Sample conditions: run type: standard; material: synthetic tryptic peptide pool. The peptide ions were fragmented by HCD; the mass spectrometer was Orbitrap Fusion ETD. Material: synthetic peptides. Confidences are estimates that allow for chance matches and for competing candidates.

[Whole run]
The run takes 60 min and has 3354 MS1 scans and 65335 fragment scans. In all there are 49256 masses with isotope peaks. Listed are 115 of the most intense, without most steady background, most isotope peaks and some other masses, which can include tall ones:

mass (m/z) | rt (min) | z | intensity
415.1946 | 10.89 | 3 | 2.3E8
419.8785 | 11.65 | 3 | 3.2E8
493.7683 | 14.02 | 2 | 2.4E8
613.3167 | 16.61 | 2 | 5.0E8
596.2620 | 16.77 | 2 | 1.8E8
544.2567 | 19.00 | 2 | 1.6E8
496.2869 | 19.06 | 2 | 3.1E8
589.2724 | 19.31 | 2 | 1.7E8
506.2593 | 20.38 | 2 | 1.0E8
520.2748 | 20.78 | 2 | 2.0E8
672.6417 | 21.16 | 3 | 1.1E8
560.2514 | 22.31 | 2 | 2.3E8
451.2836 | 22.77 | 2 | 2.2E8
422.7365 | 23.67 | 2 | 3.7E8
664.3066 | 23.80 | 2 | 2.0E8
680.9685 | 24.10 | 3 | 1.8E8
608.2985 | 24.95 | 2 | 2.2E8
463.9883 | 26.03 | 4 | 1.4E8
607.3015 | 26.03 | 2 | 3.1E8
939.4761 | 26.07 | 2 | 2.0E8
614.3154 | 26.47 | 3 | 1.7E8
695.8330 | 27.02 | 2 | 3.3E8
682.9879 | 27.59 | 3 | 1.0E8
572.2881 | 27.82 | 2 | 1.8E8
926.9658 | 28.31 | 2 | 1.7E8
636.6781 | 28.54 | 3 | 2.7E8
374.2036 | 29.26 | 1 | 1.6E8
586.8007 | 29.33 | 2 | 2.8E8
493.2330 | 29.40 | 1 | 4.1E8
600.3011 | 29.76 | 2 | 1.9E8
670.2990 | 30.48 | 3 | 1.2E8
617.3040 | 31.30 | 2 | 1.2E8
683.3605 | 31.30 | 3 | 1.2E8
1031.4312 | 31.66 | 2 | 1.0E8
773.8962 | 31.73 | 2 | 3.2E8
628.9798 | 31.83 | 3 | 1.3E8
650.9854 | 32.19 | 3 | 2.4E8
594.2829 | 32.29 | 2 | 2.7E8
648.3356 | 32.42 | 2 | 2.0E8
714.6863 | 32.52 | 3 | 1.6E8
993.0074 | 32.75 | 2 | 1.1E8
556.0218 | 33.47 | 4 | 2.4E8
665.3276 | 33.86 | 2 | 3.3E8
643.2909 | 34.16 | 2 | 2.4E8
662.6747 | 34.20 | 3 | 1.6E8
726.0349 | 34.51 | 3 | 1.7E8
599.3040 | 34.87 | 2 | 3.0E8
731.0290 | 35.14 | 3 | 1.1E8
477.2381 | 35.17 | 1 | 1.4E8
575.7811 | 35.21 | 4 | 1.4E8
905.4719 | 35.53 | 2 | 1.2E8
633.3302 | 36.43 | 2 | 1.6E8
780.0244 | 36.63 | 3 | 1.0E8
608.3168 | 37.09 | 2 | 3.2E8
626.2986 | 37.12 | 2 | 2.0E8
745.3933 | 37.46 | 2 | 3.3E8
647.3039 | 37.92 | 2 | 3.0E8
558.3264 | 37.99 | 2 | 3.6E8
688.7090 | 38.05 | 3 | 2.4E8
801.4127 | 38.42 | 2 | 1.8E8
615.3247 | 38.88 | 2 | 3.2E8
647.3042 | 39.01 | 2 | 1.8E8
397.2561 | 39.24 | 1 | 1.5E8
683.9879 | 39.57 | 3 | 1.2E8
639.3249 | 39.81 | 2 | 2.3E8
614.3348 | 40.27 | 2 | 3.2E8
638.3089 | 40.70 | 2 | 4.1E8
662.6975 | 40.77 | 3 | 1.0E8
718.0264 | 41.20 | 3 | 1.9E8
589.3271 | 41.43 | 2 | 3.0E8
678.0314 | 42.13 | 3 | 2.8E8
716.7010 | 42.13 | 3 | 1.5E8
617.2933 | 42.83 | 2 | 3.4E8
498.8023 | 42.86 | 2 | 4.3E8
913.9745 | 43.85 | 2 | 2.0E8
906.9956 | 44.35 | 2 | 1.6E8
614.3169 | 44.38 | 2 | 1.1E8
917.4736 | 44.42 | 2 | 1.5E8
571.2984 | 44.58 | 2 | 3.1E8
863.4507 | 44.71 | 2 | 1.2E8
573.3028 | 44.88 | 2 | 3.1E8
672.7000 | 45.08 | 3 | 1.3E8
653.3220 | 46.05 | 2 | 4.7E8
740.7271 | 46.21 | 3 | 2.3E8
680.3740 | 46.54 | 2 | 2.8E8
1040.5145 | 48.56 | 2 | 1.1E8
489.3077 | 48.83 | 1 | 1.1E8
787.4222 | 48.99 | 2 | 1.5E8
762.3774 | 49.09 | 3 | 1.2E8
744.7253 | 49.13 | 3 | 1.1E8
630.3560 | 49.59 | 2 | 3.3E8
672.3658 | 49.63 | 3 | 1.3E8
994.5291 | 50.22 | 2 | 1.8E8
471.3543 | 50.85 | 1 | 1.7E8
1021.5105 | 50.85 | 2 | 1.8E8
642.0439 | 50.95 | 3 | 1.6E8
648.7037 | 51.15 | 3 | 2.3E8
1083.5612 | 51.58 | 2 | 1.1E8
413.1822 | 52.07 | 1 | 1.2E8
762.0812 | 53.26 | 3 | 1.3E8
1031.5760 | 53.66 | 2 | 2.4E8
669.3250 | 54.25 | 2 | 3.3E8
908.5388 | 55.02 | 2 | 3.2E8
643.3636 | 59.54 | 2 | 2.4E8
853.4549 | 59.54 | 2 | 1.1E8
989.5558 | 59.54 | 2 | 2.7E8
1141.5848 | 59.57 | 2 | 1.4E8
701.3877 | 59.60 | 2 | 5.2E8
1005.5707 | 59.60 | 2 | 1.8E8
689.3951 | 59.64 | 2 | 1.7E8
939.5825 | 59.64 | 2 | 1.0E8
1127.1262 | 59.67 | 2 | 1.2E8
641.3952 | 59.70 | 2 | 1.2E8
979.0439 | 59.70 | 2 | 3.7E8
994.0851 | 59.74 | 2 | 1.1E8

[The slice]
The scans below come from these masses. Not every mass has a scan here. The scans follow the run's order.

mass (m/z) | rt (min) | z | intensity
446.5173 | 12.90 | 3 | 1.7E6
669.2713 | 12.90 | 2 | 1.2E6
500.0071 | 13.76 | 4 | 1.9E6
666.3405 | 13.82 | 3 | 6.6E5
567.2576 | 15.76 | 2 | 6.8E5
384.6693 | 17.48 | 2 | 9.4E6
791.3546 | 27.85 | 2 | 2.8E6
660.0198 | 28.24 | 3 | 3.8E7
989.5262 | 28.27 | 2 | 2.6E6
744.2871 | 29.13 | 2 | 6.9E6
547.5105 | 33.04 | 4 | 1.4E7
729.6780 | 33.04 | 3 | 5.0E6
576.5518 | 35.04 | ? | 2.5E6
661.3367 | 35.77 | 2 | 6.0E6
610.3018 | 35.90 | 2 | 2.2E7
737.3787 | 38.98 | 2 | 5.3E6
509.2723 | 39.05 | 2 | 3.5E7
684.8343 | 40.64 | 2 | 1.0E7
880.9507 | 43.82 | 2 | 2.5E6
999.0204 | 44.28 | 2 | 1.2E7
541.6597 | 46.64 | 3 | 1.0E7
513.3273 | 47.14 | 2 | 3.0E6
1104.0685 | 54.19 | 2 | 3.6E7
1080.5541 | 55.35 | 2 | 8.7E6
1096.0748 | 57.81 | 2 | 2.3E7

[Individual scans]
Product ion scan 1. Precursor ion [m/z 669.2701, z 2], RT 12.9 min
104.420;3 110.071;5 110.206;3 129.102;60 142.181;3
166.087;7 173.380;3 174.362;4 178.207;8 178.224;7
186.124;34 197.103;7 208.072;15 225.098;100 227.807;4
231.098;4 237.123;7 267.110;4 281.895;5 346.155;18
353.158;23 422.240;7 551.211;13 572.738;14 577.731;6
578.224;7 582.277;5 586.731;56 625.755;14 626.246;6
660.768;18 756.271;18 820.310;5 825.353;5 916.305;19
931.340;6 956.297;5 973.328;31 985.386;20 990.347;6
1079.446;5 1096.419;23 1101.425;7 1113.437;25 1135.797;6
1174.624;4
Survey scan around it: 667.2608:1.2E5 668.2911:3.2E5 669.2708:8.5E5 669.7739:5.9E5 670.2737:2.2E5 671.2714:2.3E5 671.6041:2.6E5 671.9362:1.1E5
Sequences that fit:
* SHQC[+57.0215]NEC[+57.0215]GKAF (99%)
Fragment ions: immonium H = 110.07; y1 = 166.09; int GK = 186.12; a2 = 197.10; b2 = 225.10; y2 = 237.12; int C[+57.0215]GK = 346.16; b3 = 353.16; y4 = 422.24; b9++ = 551.21; b10-H2O++ = 577.73; b10-NH3++ = 578.22; y5 = 582.28; b10++ = 586.73; y10++ = 625.76; y10++ iso1 = 626.25; precursor-NH3++ = 660.77; b6 = 756.27; y7 = 825.35; b7 = 916.31; b8-NH3 = 956.30; b8 = 973.33; y8 = 985.39; y9-NH3 = 1096.42; b9 = 1101.43; y9 = 1113.44

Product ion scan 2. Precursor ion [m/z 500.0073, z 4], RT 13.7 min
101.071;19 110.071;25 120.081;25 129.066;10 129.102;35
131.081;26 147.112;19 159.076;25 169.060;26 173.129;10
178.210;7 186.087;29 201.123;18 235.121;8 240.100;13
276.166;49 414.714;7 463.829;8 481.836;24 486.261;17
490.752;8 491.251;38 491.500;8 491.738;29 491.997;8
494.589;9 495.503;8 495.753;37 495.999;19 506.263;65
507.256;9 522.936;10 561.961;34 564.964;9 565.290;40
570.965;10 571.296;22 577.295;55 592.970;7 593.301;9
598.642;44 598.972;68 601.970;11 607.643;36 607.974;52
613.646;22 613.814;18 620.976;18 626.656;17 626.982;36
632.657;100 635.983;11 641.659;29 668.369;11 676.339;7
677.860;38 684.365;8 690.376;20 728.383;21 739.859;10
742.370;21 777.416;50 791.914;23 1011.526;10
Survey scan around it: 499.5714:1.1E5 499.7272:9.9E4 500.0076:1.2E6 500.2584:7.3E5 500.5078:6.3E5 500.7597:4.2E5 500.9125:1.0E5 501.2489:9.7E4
Sequences that fit:
* GQQVETKSQPHSLATETR (99%)
Fragment ions: immonium Q = 101.07; immonium H = 110.07; b2-NH3 = 169.06; b2 = 186.09; y2 = 276.17; precursor-H2O++++ = 495.50; precursor-NH3++++ = 495.75; precursor-NH3++++ iso1 = 496.00; y4 = 506.26; y15+++ = 561.96; y5 = 577.30; y11++ = 613.81; y12++ = 677.86; y6 = 690.38; y13++ = 728.38; y7 = 777.42; y9 = 1011.53

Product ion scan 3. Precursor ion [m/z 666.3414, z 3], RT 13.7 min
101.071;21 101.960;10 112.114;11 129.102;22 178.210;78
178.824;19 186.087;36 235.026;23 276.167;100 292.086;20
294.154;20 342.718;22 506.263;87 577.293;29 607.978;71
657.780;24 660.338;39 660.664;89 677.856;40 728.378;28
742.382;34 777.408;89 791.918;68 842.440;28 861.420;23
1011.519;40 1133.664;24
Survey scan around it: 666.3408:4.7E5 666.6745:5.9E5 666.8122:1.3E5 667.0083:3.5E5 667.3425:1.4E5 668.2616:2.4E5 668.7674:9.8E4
The same neutral mass as scan 2, in a different charge state and at about the same time. Recurring here: that scan's b2, y2, y4, y5, y7, y9, y12++ and y13++.
Sequences that fit:
* GQQVETKSQPHSLATETR (99%)
Fragment ions: immonium Q = 101.07; b2 = 186.09; y2 = 276.17; y4 = 506.26; y5 = 577.29; precursor-H2O+++ = 660.34; precursor-NH3+++ = 660.66; y12++ = 677.86; y13++ = 728.38; y7 = 777.41; y15++ = 842.44; b16++ = 861.42; y9 = 1011.52

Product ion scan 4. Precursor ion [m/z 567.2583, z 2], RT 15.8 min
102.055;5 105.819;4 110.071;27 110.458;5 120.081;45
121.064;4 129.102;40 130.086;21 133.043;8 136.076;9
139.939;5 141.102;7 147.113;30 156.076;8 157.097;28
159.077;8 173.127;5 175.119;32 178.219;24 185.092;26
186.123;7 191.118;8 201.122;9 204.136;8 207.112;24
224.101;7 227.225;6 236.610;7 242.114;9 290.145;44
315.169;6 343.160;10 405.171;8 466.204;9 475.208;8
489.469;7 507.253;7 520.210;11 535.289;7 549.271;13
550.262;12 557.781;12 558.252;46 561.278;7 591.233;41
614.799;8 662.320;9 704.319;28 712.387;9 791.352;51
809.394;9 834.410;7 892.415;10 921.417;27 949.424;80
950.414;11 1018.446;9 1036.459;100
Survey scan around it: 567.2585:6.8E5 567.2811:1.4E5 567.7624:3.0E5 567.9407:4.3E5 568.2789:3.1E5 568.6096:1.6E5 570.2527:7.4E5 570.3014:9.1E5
Sequences that fit:
* PSGTSLADDDR (99%)
Fragment ions: a2 = 157.10; int GT = 159.08; int SL-CO = 173.13; y1 = 175.12; b2 = 185.09; int SL = 201.12; b3-H2O = 224.10; b3 = 242.11; y2 = 290.15; a4 = 315.17; b4 = 343.16; y3 = 405.17; y9-H2O++ = 466.20; y9++ = 475.21; y4 = 520.21; precursor-H2O++ = 558.25; y5 = 591.23; y6 = 704.32; y7 = 791.35; y8 = 892.42; y9 = 949.42; y9 iso1 = 950.41; y10-H2O = 1018.45; y10 = 1036.46

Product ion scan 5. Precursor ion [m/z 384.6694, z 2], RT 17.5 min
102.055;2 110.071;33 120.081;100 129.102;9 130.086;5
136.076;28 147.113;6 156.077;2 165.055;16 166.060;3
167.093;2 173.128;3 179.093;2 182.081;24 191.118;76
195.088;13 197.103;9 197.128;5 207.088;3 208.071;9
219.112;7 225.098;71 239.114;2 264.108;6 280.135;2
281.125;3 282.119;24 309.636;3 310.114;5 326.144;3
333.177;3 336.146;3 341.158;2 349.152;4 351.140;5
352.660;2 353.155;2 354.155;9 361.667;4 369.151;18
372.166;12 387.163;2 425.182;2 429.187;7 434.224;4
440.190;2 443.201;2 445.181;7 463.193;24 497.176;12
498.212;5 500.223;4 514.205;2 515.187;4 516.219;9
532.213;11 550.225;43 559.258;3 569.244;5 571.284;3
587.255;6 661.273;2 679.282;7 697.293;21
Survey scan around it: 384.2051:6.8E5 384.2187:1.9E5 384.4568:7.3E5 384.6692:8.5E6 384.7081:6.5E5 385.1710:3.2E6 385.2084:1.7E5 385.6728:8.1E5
Sequences that fit:
* AFSHGSY (99%)
Fragment ions: immonium H = 110.07; immonium F = 120.08; immonium Y = 136.08; int HG-CO = 167.09; y1 = 182.08; a2 = 191.12; int HG = 195.09; int SH-CO = 197.10; int SH-H2O = 207.09; b2 = 219.11; int SH = 225.10; int SHG-H2O = 264.11; int SHG = 282.12; y6++ = 349.15; int FSH-H2O = 354.16; int SHGS = 369.15; int FSH = 372.17; int FSHG = 429.19; b4 = 443.20; y4-H2O = 445.18; y4 = 463.19; b5 = 500.22; y5-H2O = 532.21; y5 = 550.23; a6 = 559.26; b6-H2O = 569.24; b6 = 587.26; y6-H2O = 679.28; y6 = 697.29

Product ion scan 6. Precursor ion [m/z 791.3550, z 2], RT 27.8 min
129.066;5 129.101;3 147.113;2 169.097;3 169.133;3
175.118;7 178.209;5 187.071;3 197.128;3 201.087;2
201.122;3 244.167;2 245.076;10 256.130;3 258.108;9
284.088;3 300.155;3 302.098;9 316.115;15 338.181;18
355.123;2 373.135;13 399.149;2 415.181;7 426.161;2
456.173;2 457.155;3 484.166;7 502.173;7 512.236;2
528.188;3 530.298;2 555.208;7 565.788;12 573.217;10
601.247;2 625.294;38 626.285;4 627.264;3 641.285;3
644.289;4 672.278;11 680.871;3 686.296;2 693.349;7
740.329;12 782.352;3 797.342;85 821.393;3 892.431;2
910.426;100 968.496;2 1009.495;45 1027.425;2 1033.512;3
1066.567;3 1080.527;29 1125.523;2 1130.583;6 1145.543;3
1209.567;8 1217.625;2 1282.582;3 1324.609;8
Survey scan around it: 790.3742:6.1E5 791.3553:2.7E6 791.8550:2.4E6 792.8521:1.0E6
Sequences that fit:
* EDQEAVLGDGTEYR (99%)
Fragment ions: y1 = 175.12; int EA = 201.09; b2 = 245.08; int QE = 258.11; int EAV = 300.16; y2 = 338.18; b3-H2O = 355.12; b3 = 373.14; b4-H2O = 484.17; b4 = 502.17; b5-H2O = 555.21; b5 = 573.22; y5 = 625.29; a6 = 644.29; b6 = 672.28; y6 = 740.33; precursor-H2O++ = 782.35; y7 = 797.34; y8 = 910.43; y9 = 1009.50; y10 = 1080.53; y11 = 1209.57

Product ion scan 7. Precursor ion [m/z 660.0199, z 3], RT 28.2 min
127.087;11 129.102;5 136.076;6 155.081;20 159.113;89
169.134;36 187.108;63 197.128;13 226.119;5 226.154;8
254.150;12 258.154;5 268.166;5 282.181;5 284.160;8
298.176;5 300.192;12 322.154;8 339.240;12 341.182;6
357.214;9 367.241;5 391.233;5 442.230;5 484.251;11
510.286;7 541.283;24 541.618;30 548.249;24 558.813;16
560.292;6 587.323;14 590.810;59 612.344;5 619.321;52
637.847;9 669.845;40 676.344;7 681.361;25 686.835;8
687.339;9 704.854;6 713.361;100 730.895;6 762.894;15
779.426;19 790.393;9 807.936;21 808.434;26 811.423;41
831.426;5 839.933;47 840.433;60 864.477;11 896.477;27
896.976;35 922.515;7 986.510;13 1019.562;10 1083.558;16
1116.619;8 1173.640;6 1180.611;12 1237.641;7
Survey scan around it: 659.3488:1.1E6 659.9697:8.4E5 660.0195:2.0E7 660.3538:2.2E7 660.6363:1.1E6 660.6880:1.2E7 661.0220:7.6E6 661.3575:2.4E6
Sequences that fit:
* SVLGPVSTGPPPVNKPEM[+15.9949]R (99%)
Fragment ions: int GP-CO = 127.09; int GP = 155.08; a2 = 159.11; int PV-CO = 169.13; b2 = 187.11; int PV = 197.13; int KP = 226.15; int GPV = 254.15; y2-CH4SO = 258.15; int LGP = 268.17; b3-H2O = 282.18; int PVS = 284.16; b3 = 300.19; y2 = 322.15; int GPVS = 341.18; b4 = 357.21; int PPPV = 391.23; int PVSTG = 442.23; y4-CH4SO = 484.25; y4 = 548.25; y10-CH4SO++ = 558.81; y16+++ = 560.29; y11-CH4SO++ = 587.32; y10++ = 590.81; y5-CH4SO = 612.34; y11++ = 619.32; y12-CH4SO++ = 637.85; y12++ = 669.85; y5 = 676.34; y13-CH4SO++ = 681.36; y13-NH3++ = 704.85; y13++ = 713.36; y14-CH4SO++ = 730.90; y14++ = 762.89; y15-CH4SO++ = 779.43; y6 = 790.39; y16-CH4SO++ = 807.94; y16-CH4SO++ iso1 = 808.43; y15++ = 811.42; y16-NH3++ = 831.43; y16++ = 839.93; y16++ iso1 = 840.43; y17-CH4SO++ = 864.48; y17++ = 896.48; y17++ iso1 = 896.98; y8-CH4SO = 922.52; y8 = 986.51; y9-CH4SO = 1019.56; y9 = 1083.56; y10-CH4SO = 1116.62; y11-CH4SO = 1173.64; y10 = 1180.61; y11 = 1237.64

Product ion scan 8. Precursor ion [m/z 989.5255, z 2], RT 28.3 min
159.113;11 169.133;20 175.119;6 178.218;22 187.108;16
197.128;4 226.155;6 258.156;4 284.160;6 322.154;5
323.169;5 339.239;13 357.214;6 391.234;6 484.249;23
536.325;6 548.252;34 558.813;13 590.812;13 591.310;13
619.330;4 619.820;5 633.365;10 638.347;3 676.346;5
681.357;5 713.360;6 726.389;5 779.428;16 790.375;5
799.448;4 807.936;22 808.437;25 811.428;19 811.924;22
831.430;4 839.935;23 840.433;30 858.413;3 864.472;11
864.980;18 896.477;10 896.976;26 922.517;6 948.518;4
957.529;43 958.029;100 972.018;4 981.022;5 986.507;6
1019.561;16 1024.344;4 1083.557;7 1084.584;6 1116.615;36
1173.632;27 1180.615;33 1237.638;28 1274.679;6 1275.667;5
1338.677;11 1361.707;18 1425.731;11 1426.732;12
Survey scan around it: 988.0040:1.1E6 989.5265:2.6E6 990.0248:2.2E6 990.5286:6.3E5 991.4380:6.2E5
Same neutral mass as scan 7, in a different charge state and at about the same time. The peaks in common include scan 7's y10, y10++, y11, y11++, y13++, y15++, y16++ and y17++.
Sequences that fit:
* SVLGPVSTGPPPVNKPEM[+15.9949]R (99%)
Fragment ions: a2 = 159.11; y1 = 175.12; b2 = 187.11; y2-CH4SO = 258.16; int PVS = 284.16; y2 = 322.15; b4 = 357.21; int PPPV = 391.23; y4-CH4SO = 484.25; int PPVNK = 536.33; y4 = 548.25; y10-CH4SO++ = 558.81; y10++ = 590.81; y10++ iso1 = 591.31; y11++ = 619.33; int PPPVNK = 633.37; y5 = 676.35; y13-CH4SO++ = 681.36; y13++ = 713.36; y6-CH4SO = 726.39; y15-CH4SO++ = 779.43; y6 = 790.38; y16-CH4SO++ = 807.94; y16-CH4SO++ iso1 = 808.44; y15++ = 811.43; y15++ iso1 = 811.92; y16-NH3++ = 831.43; y16++ = 839.94; y16++ iso1 = 840.43; y17-CH4SO++ = 864.47; y17-CH4SO++ iso1 = 864.98; y17++ = 896.48; y8-CH4SO = 922.52; precursor-CH4SO++ = 957.53; precursor-NH3++ = 981.02; y8 = 986.51; y9-CH4SO = 1019.56; y9 = 1083.56; y10-CH4SO = 1116.62; y11-CH4SO = 1173.63; y10 = 1180.62; y11 = 1237.64; y12-CH4SO = 1274.68; y12-CH4SO iso1 = 1275.67; y12 = 1338.68; y13-CH4SO = 1361.71; y13 = 1425.73; y13 iso1 = 1426.73

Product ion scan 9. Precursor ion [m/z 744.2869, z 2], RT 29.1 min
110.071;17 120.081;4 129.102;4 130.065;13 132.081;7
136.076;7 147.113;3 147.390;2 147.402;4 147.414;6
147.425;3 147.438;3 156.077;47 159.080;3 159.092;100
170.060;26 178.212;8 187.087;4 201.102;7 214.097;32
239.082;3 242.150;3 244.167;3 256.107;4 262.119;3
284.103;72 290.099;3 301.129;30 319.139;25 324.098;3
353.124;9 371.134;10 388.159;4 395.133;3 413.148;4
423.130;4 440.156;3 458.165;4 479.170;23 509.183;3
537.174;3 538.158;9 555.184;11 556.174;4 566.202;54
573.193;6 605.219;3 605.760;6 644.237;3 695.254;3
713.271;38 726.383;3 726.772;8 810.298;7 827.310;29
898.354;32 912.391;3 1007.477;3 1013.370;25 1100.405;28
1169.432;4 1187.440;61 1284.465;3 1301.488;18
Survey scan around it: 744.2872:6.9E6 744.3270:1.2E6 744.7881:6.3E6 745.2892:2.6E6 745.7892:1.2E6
Sequences that fit:
* WNSSDANFSC[+57.0215]YH (99%)
Fragment ions: immonium H = 110.07; immonium F = 120.08; immonium Y = 136.08; y1 = 156.08; immonium W = 159.09; int NF = 262.12; b2-NH3 = 284.10; int SSD = 290.10; b2 = 301.13; y2 = 319.14; int C[+57.0215]Y = 324.10; b3-NH3 = 371.13; b3 = 388.16; int FSC[+57.0215] = 395.13; b4-NH3 = 458.17; y3 = 479.17; int NFSC[+57.0215] = 509.18; y4 = 566.20; b5-NH3 = 573.19; b6-NH3 = 644.24; y5-H2O = 695.25; y5 = 713.27; y6 = 827.31; y7 = 898.35; y8 = 1013.37; y9 = 1100.41; b10 = 1169.43; y10 = 1187.44; y11-NH3 = 1284.47; y11 = 1301.49

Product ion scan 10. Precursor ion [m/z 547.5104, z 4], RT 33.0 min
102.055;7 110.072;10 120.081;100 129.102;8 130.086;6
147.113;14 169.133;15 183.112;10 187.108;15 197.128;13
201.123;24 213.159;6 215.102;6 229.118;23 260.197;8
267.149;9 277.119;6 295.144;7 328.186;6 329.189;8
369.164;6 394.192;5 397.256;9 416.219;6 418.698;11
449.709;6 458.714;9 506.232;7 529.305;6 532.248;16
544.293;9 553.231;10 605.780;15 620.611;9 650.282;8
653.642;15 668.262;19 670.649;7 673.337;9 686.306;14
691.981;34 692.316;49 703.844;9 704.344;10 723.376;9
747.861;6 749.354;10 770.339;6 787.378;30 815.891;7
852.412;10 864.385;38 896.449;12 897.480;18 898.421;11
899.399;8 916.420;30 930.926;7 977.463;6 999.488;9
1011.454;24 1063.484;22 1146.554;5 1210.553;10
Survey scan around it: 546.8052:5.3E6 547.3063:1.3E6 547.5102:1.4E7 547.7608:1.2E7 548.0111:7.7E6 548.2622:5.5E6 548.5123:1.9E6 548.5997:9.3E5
Sequences that fit:
* IDVNDHSPVFFENEM[+15.9949]HLK (99%)
Fragment ions: immonium E = 102.06; immonium H = 110.07; immonium F = 120.08; y1-H2O = 129.10; y1-NH3 = 130.09; y1 = 147.11; int PV-CO = 169.13; int DV-CO = 187.11; int PV = 197.13; a2 = 201.12; int DV = 215.10; b2 = 229.12; y2 = 260.20; int FF-CO = 267.15; int FE = 277.12; int FF = 295.14; b3 = 328.19; y6++ = 394.19; y3 = 397.26; y7-H2O++ = 449.71; y7++ = 458.71; y8++ = 532.25; y4 = 544.29; y9++ = 605.78; y15+++ = 620.61; y16+++ = 653.64; y5 = 673.34; y17+++ = 691.98; b12-NH3++ = 692.32; y11++ = 703.84; y11++ iso1 = 704.34; y6-CH4SO = 723.38; y6-NH3 = 770.34; y6 = 787.38; y13++ = 815.89; y7-CH4SO = 852.41; y14-H2O++ = 864.39; y7-H2O = 898.42; y7-NH3 = 899.40; y7 = 916.42; b9 = 977.46; y8-CH4SO = 999.49; y8 = 1063.48; y9-CH4SO = 1146.55; y9 = 1210.55

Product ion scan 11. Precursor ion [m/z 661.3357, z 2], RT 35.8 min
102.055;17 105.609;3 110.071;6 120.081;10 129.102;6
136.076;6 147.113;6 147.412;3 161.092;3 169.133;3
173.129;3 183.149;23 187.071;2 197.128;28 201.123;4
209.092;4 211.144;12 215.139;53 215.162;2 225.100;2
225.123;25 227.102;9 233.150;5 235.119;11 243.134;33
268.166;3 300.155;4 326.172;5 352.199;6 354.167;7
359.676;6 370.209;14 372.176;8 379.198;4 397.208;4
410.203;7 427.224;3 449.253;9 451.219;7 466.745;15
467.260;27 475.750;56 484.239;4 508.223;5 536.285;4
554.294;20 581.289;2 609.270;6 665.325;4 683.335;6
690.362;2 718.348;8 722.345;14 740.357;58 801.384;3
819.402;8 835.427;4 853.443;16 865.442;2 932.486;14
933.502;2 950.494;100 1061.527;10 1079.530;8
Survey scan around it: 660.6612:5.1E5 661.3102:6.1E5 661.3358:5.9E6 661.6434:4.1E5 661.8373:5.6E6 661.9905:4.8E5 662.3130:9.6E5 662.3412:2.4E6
Sequences that fit:
* ELEPLGESPHTL (99%)
Fragment ions: a1 = 102.06; immonium H = 110.07; int PL-CO = 183.15; int GE = 187.07; int EP-H2O = 209.09; int PL = 211.14; a2 = 215.14; b2-H2O = 225.12; int EP = 227.10; y2 = 233.15; int PH = 235.12; b2 = 243.13; int PLG = 268.17; int LGE = 300.16; y3-H2O = 352.20; b3-H2O = 354.17; y3 = 370.21; b3 = 372.18; int EPLG = 397.21; y8++ = 427.22; y4-H2O = 449.25; b4-H2O = 451.22; y9-H2O++ = 466.75; y4 = 467.26; y9++ = 475.75; int PLGES = 484.24; y5-H2O = 536.29; y5 = 554.29; int PLGESP = 581.29; y6-H2O = 665.33; y6 = 683.34; y7-H2O = 722.35; y7 = 740.36; y8-H2O = 835.43; y8 = 853.44; y9-H2O = 932.49; y9-H2O iso1 = 933.50; y9 = 950.49; y10-H2O = 1061.53; y10 = 1079.53

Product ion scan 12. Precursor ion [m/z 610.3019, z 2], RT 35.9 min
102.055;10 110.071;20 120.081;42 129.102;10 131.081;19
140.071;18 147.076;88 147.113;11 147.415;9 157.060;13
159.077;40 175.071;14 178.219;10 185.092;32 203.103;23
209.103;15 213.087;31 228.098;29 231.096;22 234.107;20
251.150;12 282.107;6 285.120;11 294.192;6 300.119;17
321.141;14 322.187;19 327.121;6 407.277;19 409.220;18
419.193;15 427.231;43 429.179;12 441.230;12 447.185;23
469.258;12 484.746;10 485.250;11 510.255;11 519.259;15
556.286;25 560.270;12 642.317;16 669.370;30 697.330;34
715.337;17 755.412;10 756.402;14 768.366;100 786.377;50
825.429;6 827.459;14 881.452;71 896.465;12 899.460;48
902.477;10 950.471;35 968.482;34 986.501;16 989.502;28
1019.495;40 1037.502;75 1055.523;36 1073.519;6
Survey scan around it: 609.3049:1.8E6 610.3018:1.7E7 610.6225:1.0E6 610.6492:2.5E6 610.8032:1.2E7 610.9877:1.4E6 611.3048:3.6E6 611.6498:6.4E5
Sequences that fit:
* ETSFIHAISSAG (99%)
Fragment ions: a1 = 102.06; immonium H = 110.07; immonium F = 120.08; int SA-CO = 131.08; y2 = 147.08; int SS-H2O = 157.06; int SA = 159.08; int SS = 175.07; a2 = 203.10; int HA = 209.10; b2-H2O = 213.09; b2 = 231.10; y3 = 234.11; int IH = 251.15; b3-H2O = 300.12; y4 = 321.14; int IHA = 322.19; int HAIS = 409.22; b8-H2O++ = 441.23; b4-H2O = 447.19; int FIHA = 469.26; b9-H2O++ = 484.75; int SFIH = 485.25; b5-H2O = 560.27; y7 = 642.32; b6-H2O = 697.33; b6 = 715.34; y8 = 755.41; b7-H2O = 768.37; b7 = 786.38; b8-H2O = 881.45; b8 = 899.46; y9 = 902.48; b9-H2O = 968.48; b9 = 986.50; y10 = 989.50; b10-H2O = 1055.52; b10 = 1073.52

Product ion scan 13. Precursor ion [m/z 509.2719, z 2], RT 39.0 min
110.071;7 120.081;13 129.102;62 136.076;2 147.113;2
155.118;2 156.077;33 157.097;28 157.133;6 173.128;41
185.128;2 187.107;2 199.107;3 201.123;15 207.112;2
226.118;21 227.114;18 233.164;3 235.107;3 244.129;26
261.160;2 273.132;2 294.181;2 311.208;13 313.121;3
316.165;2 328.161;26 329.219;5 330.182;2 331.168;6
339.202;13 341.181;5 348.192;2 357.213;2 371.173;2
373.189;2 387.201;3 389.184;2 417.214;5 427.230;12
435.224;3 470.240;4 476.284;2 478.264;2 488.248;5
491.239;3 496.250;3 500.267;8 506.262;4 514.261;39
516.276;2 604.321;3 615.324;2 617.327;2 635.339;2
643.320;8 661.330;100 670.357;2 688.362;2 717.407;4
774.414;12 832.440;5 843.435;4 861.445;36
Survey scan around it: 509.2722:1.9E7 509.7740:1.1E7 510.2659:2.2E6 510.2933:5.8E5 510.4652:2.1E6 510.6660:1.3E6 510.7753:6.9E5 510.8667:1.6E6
Sequences that fit:
* GVSIFSVTAH (99%)
Fragment ions: immonium H = 110.07; immonium F = 120.08; a2 = 129.10; y1 = 156.08; b2 = 157.10; int SI-CO = 173.13; int VS = 187.11; int SI = 201.12; int FS-CO = 207.11; b3-H2O = 226.12; y2 = 227.11; int IF-CO = 233.16; int FS = 235.11; b3 = 244.13; int IF = 261.16; y3 = 328.16; a4 = 329.22; int SIF-H2O = 330.18; y6++ = 331.17; b4-H2O = 339.20; int SIF = 348.19; b4 = 357.21; y4 = 427.23; int SIFS = 435.22; y5-H2O = 496.25; precursor-H2O++ = 500.27; y5 = 514.26; y6-H2O = 643.32; y6 = 661.33; y7 = 774.41; y8-H2O = 843.44; y8 = 861.45

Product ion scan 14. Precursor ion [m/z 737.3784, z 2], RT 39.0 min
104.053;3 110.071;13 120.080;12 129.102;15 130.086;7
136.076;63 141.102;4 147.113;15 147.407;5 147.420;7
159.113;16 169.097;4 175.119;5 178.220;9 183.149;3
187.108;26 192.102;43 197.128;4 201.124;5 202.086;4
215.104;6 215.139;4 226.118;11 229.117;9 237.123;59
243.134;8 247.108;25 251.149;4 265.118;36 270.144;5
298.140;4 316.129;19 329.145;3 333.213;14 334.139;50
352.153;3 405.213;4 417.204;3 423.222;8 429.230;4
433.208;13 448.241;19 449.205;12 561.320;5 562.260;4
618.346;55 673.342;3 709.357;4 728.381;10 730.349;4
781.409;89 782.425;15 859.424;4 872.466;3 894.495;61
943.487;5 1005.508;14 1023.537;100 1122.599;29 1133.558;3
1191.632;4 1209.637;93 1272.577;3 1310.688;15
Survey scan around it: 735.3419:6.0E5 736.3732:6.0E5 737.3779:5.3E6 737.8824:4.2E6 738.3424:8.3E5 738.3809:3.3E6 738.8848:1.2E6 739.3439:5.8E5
Sequences that fit:
* YTSVEIYGLDSVK (99%)
Fragment ions: y1-H2O = 129.10; y1-NH3 = 130.09; immonium Y = 136.08; y1 = 147.11; int SV-CO = 159.11; int SV-H2O = 169.10; int SV = 187.11; int VE-CO = 201.12; int EI-CO = 215.14; int VE = 229.12; a2 = 237.12; int EI = 243.13; b2-H2O = 247.11; b2 = 265.12; y3 = 333.21; b3-H2O = 334.14; b3 = 352.15; int TSVE = 417.20; int SVEI = 429.23; b4-H2O = 433.21; y4 = 448.24; int YGLD = 449.21; y5 = 561.32; y6 = 618.35; y7 = 781.41; y7 iso1 = 782.43; y8 = 894.50; y9 = 1023.54; y10 = 1122.60; y11-H2O = 1191.63; y11 = 1209.64; y12 = 1310.69

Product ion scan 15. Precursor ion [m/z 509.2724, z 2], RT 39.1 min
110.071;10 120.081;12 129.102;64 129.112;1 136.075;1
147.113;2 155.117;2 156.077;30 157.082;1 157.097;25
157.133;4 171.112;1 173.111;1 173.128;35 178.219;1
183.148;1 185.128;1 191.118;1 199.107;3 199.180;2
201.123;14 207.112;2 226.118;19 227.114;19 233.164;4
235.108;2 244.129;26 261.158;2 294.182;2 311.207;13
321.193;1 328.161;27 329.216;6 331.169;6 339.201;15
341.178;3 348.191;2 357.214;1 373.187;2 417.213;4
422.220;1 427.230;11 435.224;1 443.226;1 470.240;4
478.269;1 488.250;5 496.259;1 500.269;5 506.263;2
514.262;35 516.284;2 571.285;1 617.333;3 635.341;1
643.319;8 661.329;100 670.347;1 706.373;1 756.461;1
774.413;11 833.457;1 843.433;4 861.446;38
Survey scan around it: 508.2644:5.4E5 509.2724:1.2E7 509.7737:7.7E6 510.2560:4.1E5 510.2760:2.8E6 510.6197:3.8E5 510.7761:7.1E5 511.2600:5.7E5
The same precursor as scan 13 and at about the same time. Recurring here: scan 13's y2, y3, y4, y5, y6, y6++, y7 and y8.
Sequences that fit:
* GVSIFSVTAH (99%)
Fragment ions: immonium H = 110.07; immonium F = 120.08; a2 = 129.10; y1 = 156.08; y1 iso1 = 157.08; b2 = 157.10; int SI-CO = 173.13; int SI = 201.12; int FS-CO = 207.11; b3-H2O = 226.12; y2 = 227.11; int IF-CO = 233.16; int FS = 235.11; b3 = 244.13; int IF = 261.16; y3 = 328.16; a4 = 329.22; y6++ = 331.17; b4-H2O = 339.20; int SIF = 348.19; b4 = 357.21; y8-H2O++ = 422.22; y4 = 427.23; int SIFS = 435.22; precursor-H2O++ = 500.27; y5 = 514.26; y6-H2O = 643.32; y6 = 661.33; y7 = 774.41; y8-H2O = 843.43; y8 = 861.45

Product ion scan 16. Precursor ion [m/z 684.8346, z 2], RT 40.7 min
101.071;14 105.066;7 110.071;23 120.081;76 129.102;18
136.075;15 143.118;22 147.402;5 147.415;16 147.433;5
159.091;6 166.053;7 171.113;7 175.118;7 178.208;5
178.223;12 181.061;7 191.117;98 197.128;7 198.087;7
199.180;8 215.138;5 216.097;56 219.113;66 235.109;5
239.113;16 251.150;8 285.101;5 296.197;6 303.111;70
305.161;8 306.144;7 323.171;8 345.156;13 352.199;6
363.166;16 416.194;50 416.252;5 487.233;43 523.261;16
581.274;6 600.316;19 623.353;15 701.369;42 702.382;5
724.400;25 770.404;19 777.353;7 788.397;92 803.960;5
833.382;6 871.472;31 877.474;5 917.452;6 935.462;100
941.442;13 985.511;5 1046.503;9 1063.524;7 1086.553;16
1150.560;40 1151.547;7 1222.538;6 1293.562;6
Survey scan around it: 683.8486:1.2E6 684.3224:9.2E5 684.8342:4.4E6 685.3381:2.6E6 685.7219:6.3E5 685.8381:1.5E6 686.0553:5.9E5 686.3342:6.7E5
Sequences that fit:
* AFSQFSTLALHM[+15.9949] (99%)
Fragment ions: immonium Q = 101.07; immonium H = 110.07; immonium F = 120.08; y1 = 166.05; a2 = 191.12; int TL-H2O = 197.13; int SQ-H2O = 198.09; int TL = 215.14; int SQ = 216.10; b2 = 219.11; int FS = 235.11; y2-CH4SO = 239.11; int LH = 251.15; y2-H2O = 285.10; y2 = 303.11; b3 = 306.14; int FSQ-H2O = 345.16; y3-CH4SO = 352.20; int FSQ = 363.17; y3 = 416.19; y4 = 487.23; y9-H2O++ = 523.26; b5 = 581.27; y5 = 600.32; y6 = 701.37; y6 iso1 = 702.38; y7-CH4SO = 724.40; y7 = 788.40; y8-CH4SO = 871.47; y8-H2O = 917.45; y8 = 935.46; y9-NH3 = 1046.50; y9 = 1063.52; y10-CH4SO = 1086.55; y10 = 1150.56; y10 iso1 = 1151.55

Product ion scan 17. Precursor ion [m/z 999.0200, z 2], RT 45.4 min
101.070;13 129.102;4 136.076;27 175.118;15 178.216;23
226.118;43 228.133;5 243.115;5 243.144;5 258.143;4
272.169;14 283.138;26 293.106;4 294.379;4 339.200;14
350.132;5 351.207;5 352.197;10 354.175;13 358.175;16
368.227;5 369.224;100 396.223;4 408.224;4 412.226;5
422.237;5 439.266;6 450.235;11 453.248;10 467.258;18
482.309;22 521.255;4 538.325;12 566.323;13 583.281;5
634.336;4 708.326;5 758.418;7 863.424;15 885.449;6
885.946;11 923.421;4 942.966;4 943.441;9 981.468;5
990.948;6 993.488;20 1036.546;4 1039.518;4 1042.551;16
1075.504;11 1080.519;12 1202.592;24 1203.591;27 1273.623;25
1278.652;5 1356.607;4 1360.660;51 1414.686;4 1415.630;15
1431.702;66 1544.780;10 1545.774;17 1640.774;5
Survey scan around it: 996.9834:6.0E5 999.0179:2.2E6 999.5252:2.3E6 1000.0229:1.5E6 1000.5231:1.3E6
Sequences that fit:
* VAGPQIASAC[+57.0215]GNLFELPPR (99%)
Fragment ions: immonium Q = 101.07; y1 = 175.12; int PQ = 226.12; b3 = 228.13; y2 = 272.17; int GPQ = 283.14; int PQI = 339.20; y3-H2O = 351.21; y3-NH3 = 352.20; int AGPQ = 354.18; y3 = 369.22; int GPQI = 396.22; b5 = 453.25; y4 = 482.31; a6 = 538.33; b6 = 566.32; y6 = 758.42; y16++ = 885.45; y16++ iso1 = 885.95; y9 = 1042.55; y10 = 1202.59; y10 iso1 = 1203.59; y11 = 1273.62; y12 = 1360.66; y13-NH3 = 1414.69; y13 = 1431.70; y14 = 1544.78; y14 iso1 = 1545.77

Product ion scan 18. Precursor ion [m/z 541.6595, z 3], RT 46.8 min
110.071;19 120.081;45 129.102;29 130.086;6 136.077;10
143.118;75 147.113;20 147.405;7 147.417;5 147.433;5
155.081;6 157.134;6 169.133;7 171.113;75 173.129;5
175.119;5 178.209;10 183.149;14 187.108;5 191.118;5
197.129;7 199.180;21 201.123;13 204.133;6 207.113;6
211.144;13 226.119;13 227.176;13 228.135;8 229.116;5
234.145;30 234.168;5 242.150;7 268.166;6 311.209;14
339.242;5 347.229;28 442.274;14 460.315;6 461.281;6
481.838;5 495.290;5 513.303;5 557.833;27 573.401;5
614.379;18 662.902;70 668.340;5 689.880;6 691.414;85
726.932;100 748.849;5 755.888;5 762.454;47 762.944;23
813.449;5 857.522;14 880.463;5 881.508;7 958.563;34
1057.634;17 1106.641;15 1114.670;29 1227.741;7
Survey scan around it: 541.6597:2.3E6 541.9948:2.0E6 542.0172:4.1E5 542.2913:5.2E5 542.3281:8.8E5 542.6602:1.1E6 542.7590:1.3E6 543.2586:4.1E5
Sequences that fit:
* AVAGPLGVTHFLILSK (99%)
Fragment ions: immonium H = 110.07; immonium F = 120.08; y1-H2O = 129.10; y1-NH3 = 130.09; a2 = 143.12; y1 = 147.11; int GP = 155.08; b2 = 171.11; int VT-CO = 173.13; int PL-CO = 183.15; int LI-CO = 199.18; int VT = 201.12; int PL = 211.14; int AGP = 226.12; int LI = 227.18; int VAG = 228.14; y2 = 234.15; b3 = 242.15; int GPL = 268.17; y3 = 347.23; y4 = 460.32; y13+++ = 461.28; y10++ = 557.83; y5 = 573.40; y11++ = 614.38; y12++ = 662.90; y13++ = 691.41; y14++ = 726.93; y7 = 857.52; y8 = 958.56; y9 = 1057.63; y10 = 1114.67; y11 = 1227.74

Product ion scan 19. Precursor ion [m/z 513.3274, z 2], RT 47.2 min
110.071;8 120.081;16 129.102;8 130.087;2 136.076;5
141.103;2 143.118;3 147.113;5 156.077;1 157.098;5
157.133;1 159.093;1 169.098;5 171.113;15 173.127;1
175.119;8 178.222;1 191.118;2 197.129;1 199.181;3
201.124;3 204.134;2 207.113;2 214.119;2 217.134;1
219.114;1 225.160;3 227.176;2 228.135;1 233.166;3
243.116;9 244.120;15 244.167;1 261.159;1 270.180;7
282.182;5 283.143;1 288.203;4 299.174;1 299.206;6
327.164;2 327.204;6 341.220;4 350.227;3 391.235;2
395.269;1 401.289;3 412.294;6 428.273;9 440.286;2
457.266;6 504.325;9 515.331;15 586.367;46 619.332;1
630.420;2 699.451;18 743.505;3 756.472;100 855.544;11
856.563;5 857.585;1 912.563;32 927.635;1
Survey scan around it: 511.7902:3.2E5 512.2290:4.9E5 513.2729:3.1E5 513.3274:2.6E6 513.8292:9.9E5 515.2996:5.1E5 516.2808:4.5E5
Sequences that fit:
* LGVGLANLLR (99%)
Fragment ions: int GV-CO = 129.10; a2 = 143.12; int GV = 157.10; b2 = 171.11; y1 = 175.12; int LL-CO = 199.18; int GVG = 214.12; int LL = 227.18; int NL = 228.14; b3 = 270.18; y2 = 288.20; int LAN = 299.17; a4 = 299.21; b4 = 327.20; int NLL = 341.22; y6++ = 350.23; y3 = 401.29; a5 = 412.29; y8++ = 428.27; b5 = 440.29; precursor-H2O++ = 504.33; y4 = 515.33; y5 = 586.37; y6 = 699.45; y7 = 756.47; y8 = 855.54; y9 = 912.56

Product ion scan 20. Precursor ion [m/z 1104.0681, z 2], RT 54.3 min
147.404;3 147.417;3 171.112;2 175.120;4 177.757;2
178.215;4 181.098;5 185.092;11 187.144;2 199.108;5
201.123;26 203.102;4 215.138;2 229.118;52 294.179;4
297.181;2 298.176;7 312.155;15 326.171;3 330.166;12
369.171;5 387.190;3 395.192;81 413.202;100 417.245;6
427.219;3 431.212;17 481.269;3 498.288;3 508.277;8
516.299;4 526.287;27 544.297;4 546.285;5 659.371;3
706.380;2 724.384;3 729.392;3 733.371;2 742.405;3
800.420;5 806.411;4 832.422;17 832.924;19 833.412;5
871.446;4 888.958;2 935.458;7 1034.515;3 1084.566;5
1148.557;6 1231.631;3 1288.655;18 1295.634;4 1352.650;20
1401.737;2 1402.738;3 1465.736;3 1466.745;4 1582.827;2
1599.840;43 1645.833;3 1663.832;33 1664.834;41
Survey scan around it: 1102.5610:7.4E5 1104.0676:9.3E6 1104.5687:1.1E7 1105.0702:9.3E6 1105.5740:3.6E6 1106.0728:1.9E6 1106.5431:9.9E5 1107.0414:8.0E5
Sequences that fit:
* DITTIPTIGFNVEM[+15.9949]IELER (99%)
Fragment ions: int IG = 171.11; y1 = 175.12; int PT-H2O = 181.10; int TT-H2O = 185.09; int IT-CO = 187.14; int PT = 199.11; a2 = 201.12; int TT = 203.10; int IT = 215.14; b2 = 229.12; b3-H2O = 312.16; b3 = 330.17; b4-H2O = 413.20; y3 = 417.25; b4 = 431.21; a5 = 516.30; b5-H2O = 526.29; b5 = 544.30; y4 = 546.29; y5 = 659.37; b7-H2O = 724.38; y12++ = 733.37; b7 = 742.41; y14-CH4SO++ = 800.42; y6 = 806.41; y14++ = 832.42; y14++ iso1 = 832.92; y14++ iso2 = 833.41; y7-CH4SO = 871.45; y15++ = 888.96; y7 = 935.46; y8 = 1034.52; y9-CH4SO = 1084.57; y9 = 1148.56; y10-CH4SO = 1231.63; y11-CH4SO = 1288.66; y10 = 1295.63; y11 = 1352.65; b13 = 1401.74; b13 iso1 = 1402.74; y12 = 1465.74; y12 iso1 = 1466.75; y14-CH4SO = 1599.84; y14-H2O = 1645.83; y14 = 1663.83; y14 iso1 = 1664.83

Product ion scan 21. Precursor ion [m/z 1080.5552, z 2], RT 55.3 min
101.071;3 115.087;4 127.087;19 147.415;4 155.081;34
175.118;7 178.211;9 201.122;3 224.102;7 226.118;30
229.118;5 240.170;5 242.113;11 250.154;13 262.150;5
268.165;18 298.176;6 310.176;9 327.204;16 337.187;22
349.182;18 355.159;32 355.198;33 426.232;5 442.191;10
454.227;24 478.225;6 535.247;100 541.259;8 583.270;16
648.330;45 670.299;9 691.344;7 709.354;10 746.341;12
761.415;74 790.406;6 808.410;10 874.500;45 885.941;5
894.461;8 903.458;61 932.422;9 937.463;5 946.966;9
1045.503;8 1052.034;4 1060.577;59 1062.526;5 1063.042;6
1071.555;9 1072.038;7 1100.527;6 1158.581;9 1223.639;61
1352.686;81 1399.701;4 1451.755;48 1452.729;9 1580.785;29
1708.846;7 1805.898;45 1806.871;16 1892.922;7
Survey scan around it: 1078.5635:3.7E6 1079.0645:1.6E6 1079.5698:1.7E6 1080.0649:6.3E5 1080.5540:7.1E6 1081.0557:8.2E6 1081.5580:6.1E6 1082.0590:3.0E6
Sequences that fit:
* GPLSPQEVEYWILIGESSR (99%)
Fragment ions: immonium Q = 101.07; a2 = 127.09; b2 = 155.08; y1 = 175.12; int LS = 201.12; int PQ = 226.12; int EV = 229.12; a3 = 240.17; b3-H2O = 250.15; y2 = 262.15; b3 = 268.17; int PLS = 298.18; a4 = 327.20; b4-H2O = 337.19; y3 = 349.18; int PQE = 355.16; b4 = 355.20; int LSPQ = 426.23; int SPQE = 442.19; int PQEV = 454.23; y4 = 478.23; y5 = 535.25; int PQEVE = 583.27; y6 = 648.33; b7-H2O = 691.34; b7 = 709.35; int PQEVEY = 746.34; y7 = 761.42; b8-H2O = 790.41; b8 = 808.41; y8 = 874.50; y15-H2O++ = 894.46; y15++ = 903.46; b9 = 937.46; y16++ = 946.97; y18++ = 1052.03; y9 = 1060.58; precursor-H2O++ = 1071.56; precursor-NH3++ = 1072.04; b10 = 1100.53; y10 = 1223.64; y11 = 1352.69; b12 = 1399.70; y12 = 1451.76; y13 = 1580.79; y14 = 1708.85; y15 = 1805.90; y16 = 1892.92

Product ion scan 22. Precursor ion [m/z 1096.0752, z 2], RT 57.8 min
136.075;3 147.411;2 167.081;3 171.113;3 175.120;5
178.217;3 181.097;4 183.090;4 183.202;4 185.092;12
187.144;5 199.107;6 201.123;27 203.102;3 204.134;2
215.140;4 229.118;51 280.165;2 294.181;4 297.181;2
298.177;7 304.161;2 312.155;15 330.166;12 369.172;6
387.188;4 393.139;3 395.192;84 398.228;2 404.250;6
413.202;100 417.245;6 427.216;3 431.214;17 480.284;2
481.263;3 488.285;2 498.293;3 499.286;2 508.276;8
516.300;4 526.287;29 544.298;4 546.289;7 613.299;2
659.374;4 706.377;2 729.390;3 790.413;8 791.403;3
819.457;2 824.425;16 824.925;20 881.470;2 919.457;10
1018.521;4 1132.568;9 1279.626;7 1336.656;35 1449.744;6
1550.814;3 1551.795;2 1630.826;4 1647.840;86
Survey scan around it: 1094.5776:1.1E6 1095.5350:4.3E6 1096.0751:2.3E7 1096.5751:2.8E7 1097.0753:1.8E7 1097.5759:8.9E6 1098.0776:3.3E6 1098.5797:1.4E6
Against scan 20, the neutral mass is about 15.99 Da lighter. The peaks in common include that scan's b2, b3, b4, b5, y1, y3, y4 and y5. Shifted by that mass: that scan's y6 to 790.41, y7 to 919.46, y8 to 1018.52, y9 to 1132.57, y10 to 1279.63.
Sequences that fit:
* DITTIPTIGFNVEMIELER (99%)
Fragment ions: int IG = 171.11; y1 = 175.12; int PT-H2O = 181.10; int TT-H2O = 185.09; int IT-CO = 187.14; int PT = 199.11; a2 = 201.12; int TT = 203.10; int IT = 215.14; b2 = 229.12; y2 = 304.16; b3-H2O = 312.16; b3 = 330.17; b4-H2O = 413.20; y3 = 417.25; b4 = 431.21; a5 = 516.30; b5-H2O = 526.29; b5 = 544.30; y4 = 546.29; y5 = 659.37; y6 = 790.41; y6 iso1 = 791.40; y14++ = 824.43; y14++ iso1 = 824.93; y7 = 919.46; y8 = 1018.52; y9 = 1132.57; y10 = 1279.63; y11 = 1336.66; y12 = 1449.74; y14-NH3 = 1630.83; y14 = 1647.84

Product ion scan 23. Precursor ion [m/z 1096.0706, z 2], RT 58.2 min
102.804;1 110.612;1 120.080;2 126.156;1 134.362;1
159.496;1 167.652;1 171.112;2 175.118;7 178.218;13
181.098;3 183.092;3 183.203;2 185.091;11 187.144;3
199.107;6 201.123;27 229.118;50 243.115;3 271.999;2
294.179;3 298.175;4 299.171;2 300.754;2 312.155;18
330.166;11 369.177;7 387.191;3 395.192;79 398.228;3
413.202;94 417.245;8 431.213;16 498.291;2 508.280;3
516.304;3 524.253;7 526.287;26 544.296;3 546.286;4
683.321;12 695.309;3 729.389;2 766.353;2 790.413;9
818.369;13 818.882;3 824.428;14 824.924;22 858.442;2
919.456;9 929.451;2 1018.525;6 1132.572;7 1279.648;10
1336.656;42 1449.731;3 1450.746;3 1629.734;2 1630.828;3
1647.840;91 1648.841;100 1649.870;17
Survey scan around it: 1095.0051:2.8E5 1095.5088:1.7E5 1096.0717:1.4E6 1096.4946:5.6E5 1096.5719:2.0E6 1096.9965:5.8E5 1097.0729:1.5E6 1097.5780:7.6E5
Same precursor as scan 22 and at about the same time. Recurring here: scan 22's y6, y7, y8, y9, y11, y12, y14 and y14++.
Sequences that fit:
* DITTIPTIGFNVEMIELER (99%)
Fragment ions: immonium F = 120.08; int IG = 171.11; y1 = 175.12; int PT-H2O = 181.10; int PT = 199.11; a2 = 201.12; b2 = 229.12; b3-H2O = 312.16; b3 = 330.17; b4-H2O = 413.20; y3 = 417.25; b4 = 431.21; a5 = 516.30; b5-H2O = 526.29; b5 = 544.30; y4 = 546.29; y6 = 790.41; y14++ = 824.43; y14++ iso1 = 824.92; y7 = 919.46; y8 = 1018.53; y9 = 1132.57; y11 = 1336.66; y12 = 1449.73; y12 iso1 = 1450.75; y14-NH3 = 1630.83; y14 = 1647.84; y14 iso1 = 1648.84; y14 iso2 = 1649.87

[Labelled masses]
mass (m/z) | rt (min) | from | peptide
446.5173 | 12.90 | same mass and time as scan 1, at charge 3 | SHQC[+57.0215]NEC[+57.0215]GKAF
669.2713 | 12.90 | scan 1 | SHQC[+57.0215]NEC[+57.0215]GKAF
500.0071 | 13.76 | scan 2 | GQQVETKSQPHSLATETR
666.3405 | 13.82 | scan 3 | GQQVETKSQPHSLATETR
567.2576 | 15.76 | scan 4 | PSGTSLADDDR
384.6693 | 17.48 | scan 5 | AFSHGSY
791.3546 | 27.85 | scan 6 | EDQEAVLGDGTEYR
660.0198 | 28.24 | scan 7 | SVLGPVSTGPPPVNKPEM[+15.9949]R
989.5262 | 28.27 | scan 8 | SVLGPVSTGPPPVNKPEM[+15.9949]R
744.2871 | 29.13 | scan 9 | WNSSDANFSC[+57.0215]YH
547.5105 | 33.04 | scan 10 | IDVNDHSPVFFENEM[+15.9949]HLK
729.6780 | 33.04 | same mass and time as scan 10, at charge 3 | IDVNDHSPVFFENEM[+15.9949]HLK
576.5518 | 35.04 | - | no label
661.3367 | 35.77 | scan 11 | ELEPLGESPHTL
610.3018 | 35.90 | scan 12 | ETSFIHAISSAG
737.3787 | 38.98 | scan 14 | YTSVEIYGLDSVK
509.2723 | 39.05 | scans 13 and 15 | GVSIFSVTAH
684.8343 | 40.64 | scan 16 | AFSQFSTLALHM[+15.9949]
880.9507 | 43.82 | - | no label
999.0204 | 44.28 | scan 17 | VAGPQIASAC[+57.0215]GNLFELPPR
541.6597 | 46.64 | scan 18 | AVAGPLGVTHFLILSK
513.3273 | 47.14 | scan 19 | LGVGLANLLR
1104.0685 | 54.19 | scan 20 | DITTIPTIGFNVEM[+15.9949]IELER
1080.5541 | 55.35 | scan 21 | GPLSPQEVEYWILIGESSR
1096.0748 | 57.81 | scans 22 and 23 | DITTIPTIGFNVEMIELER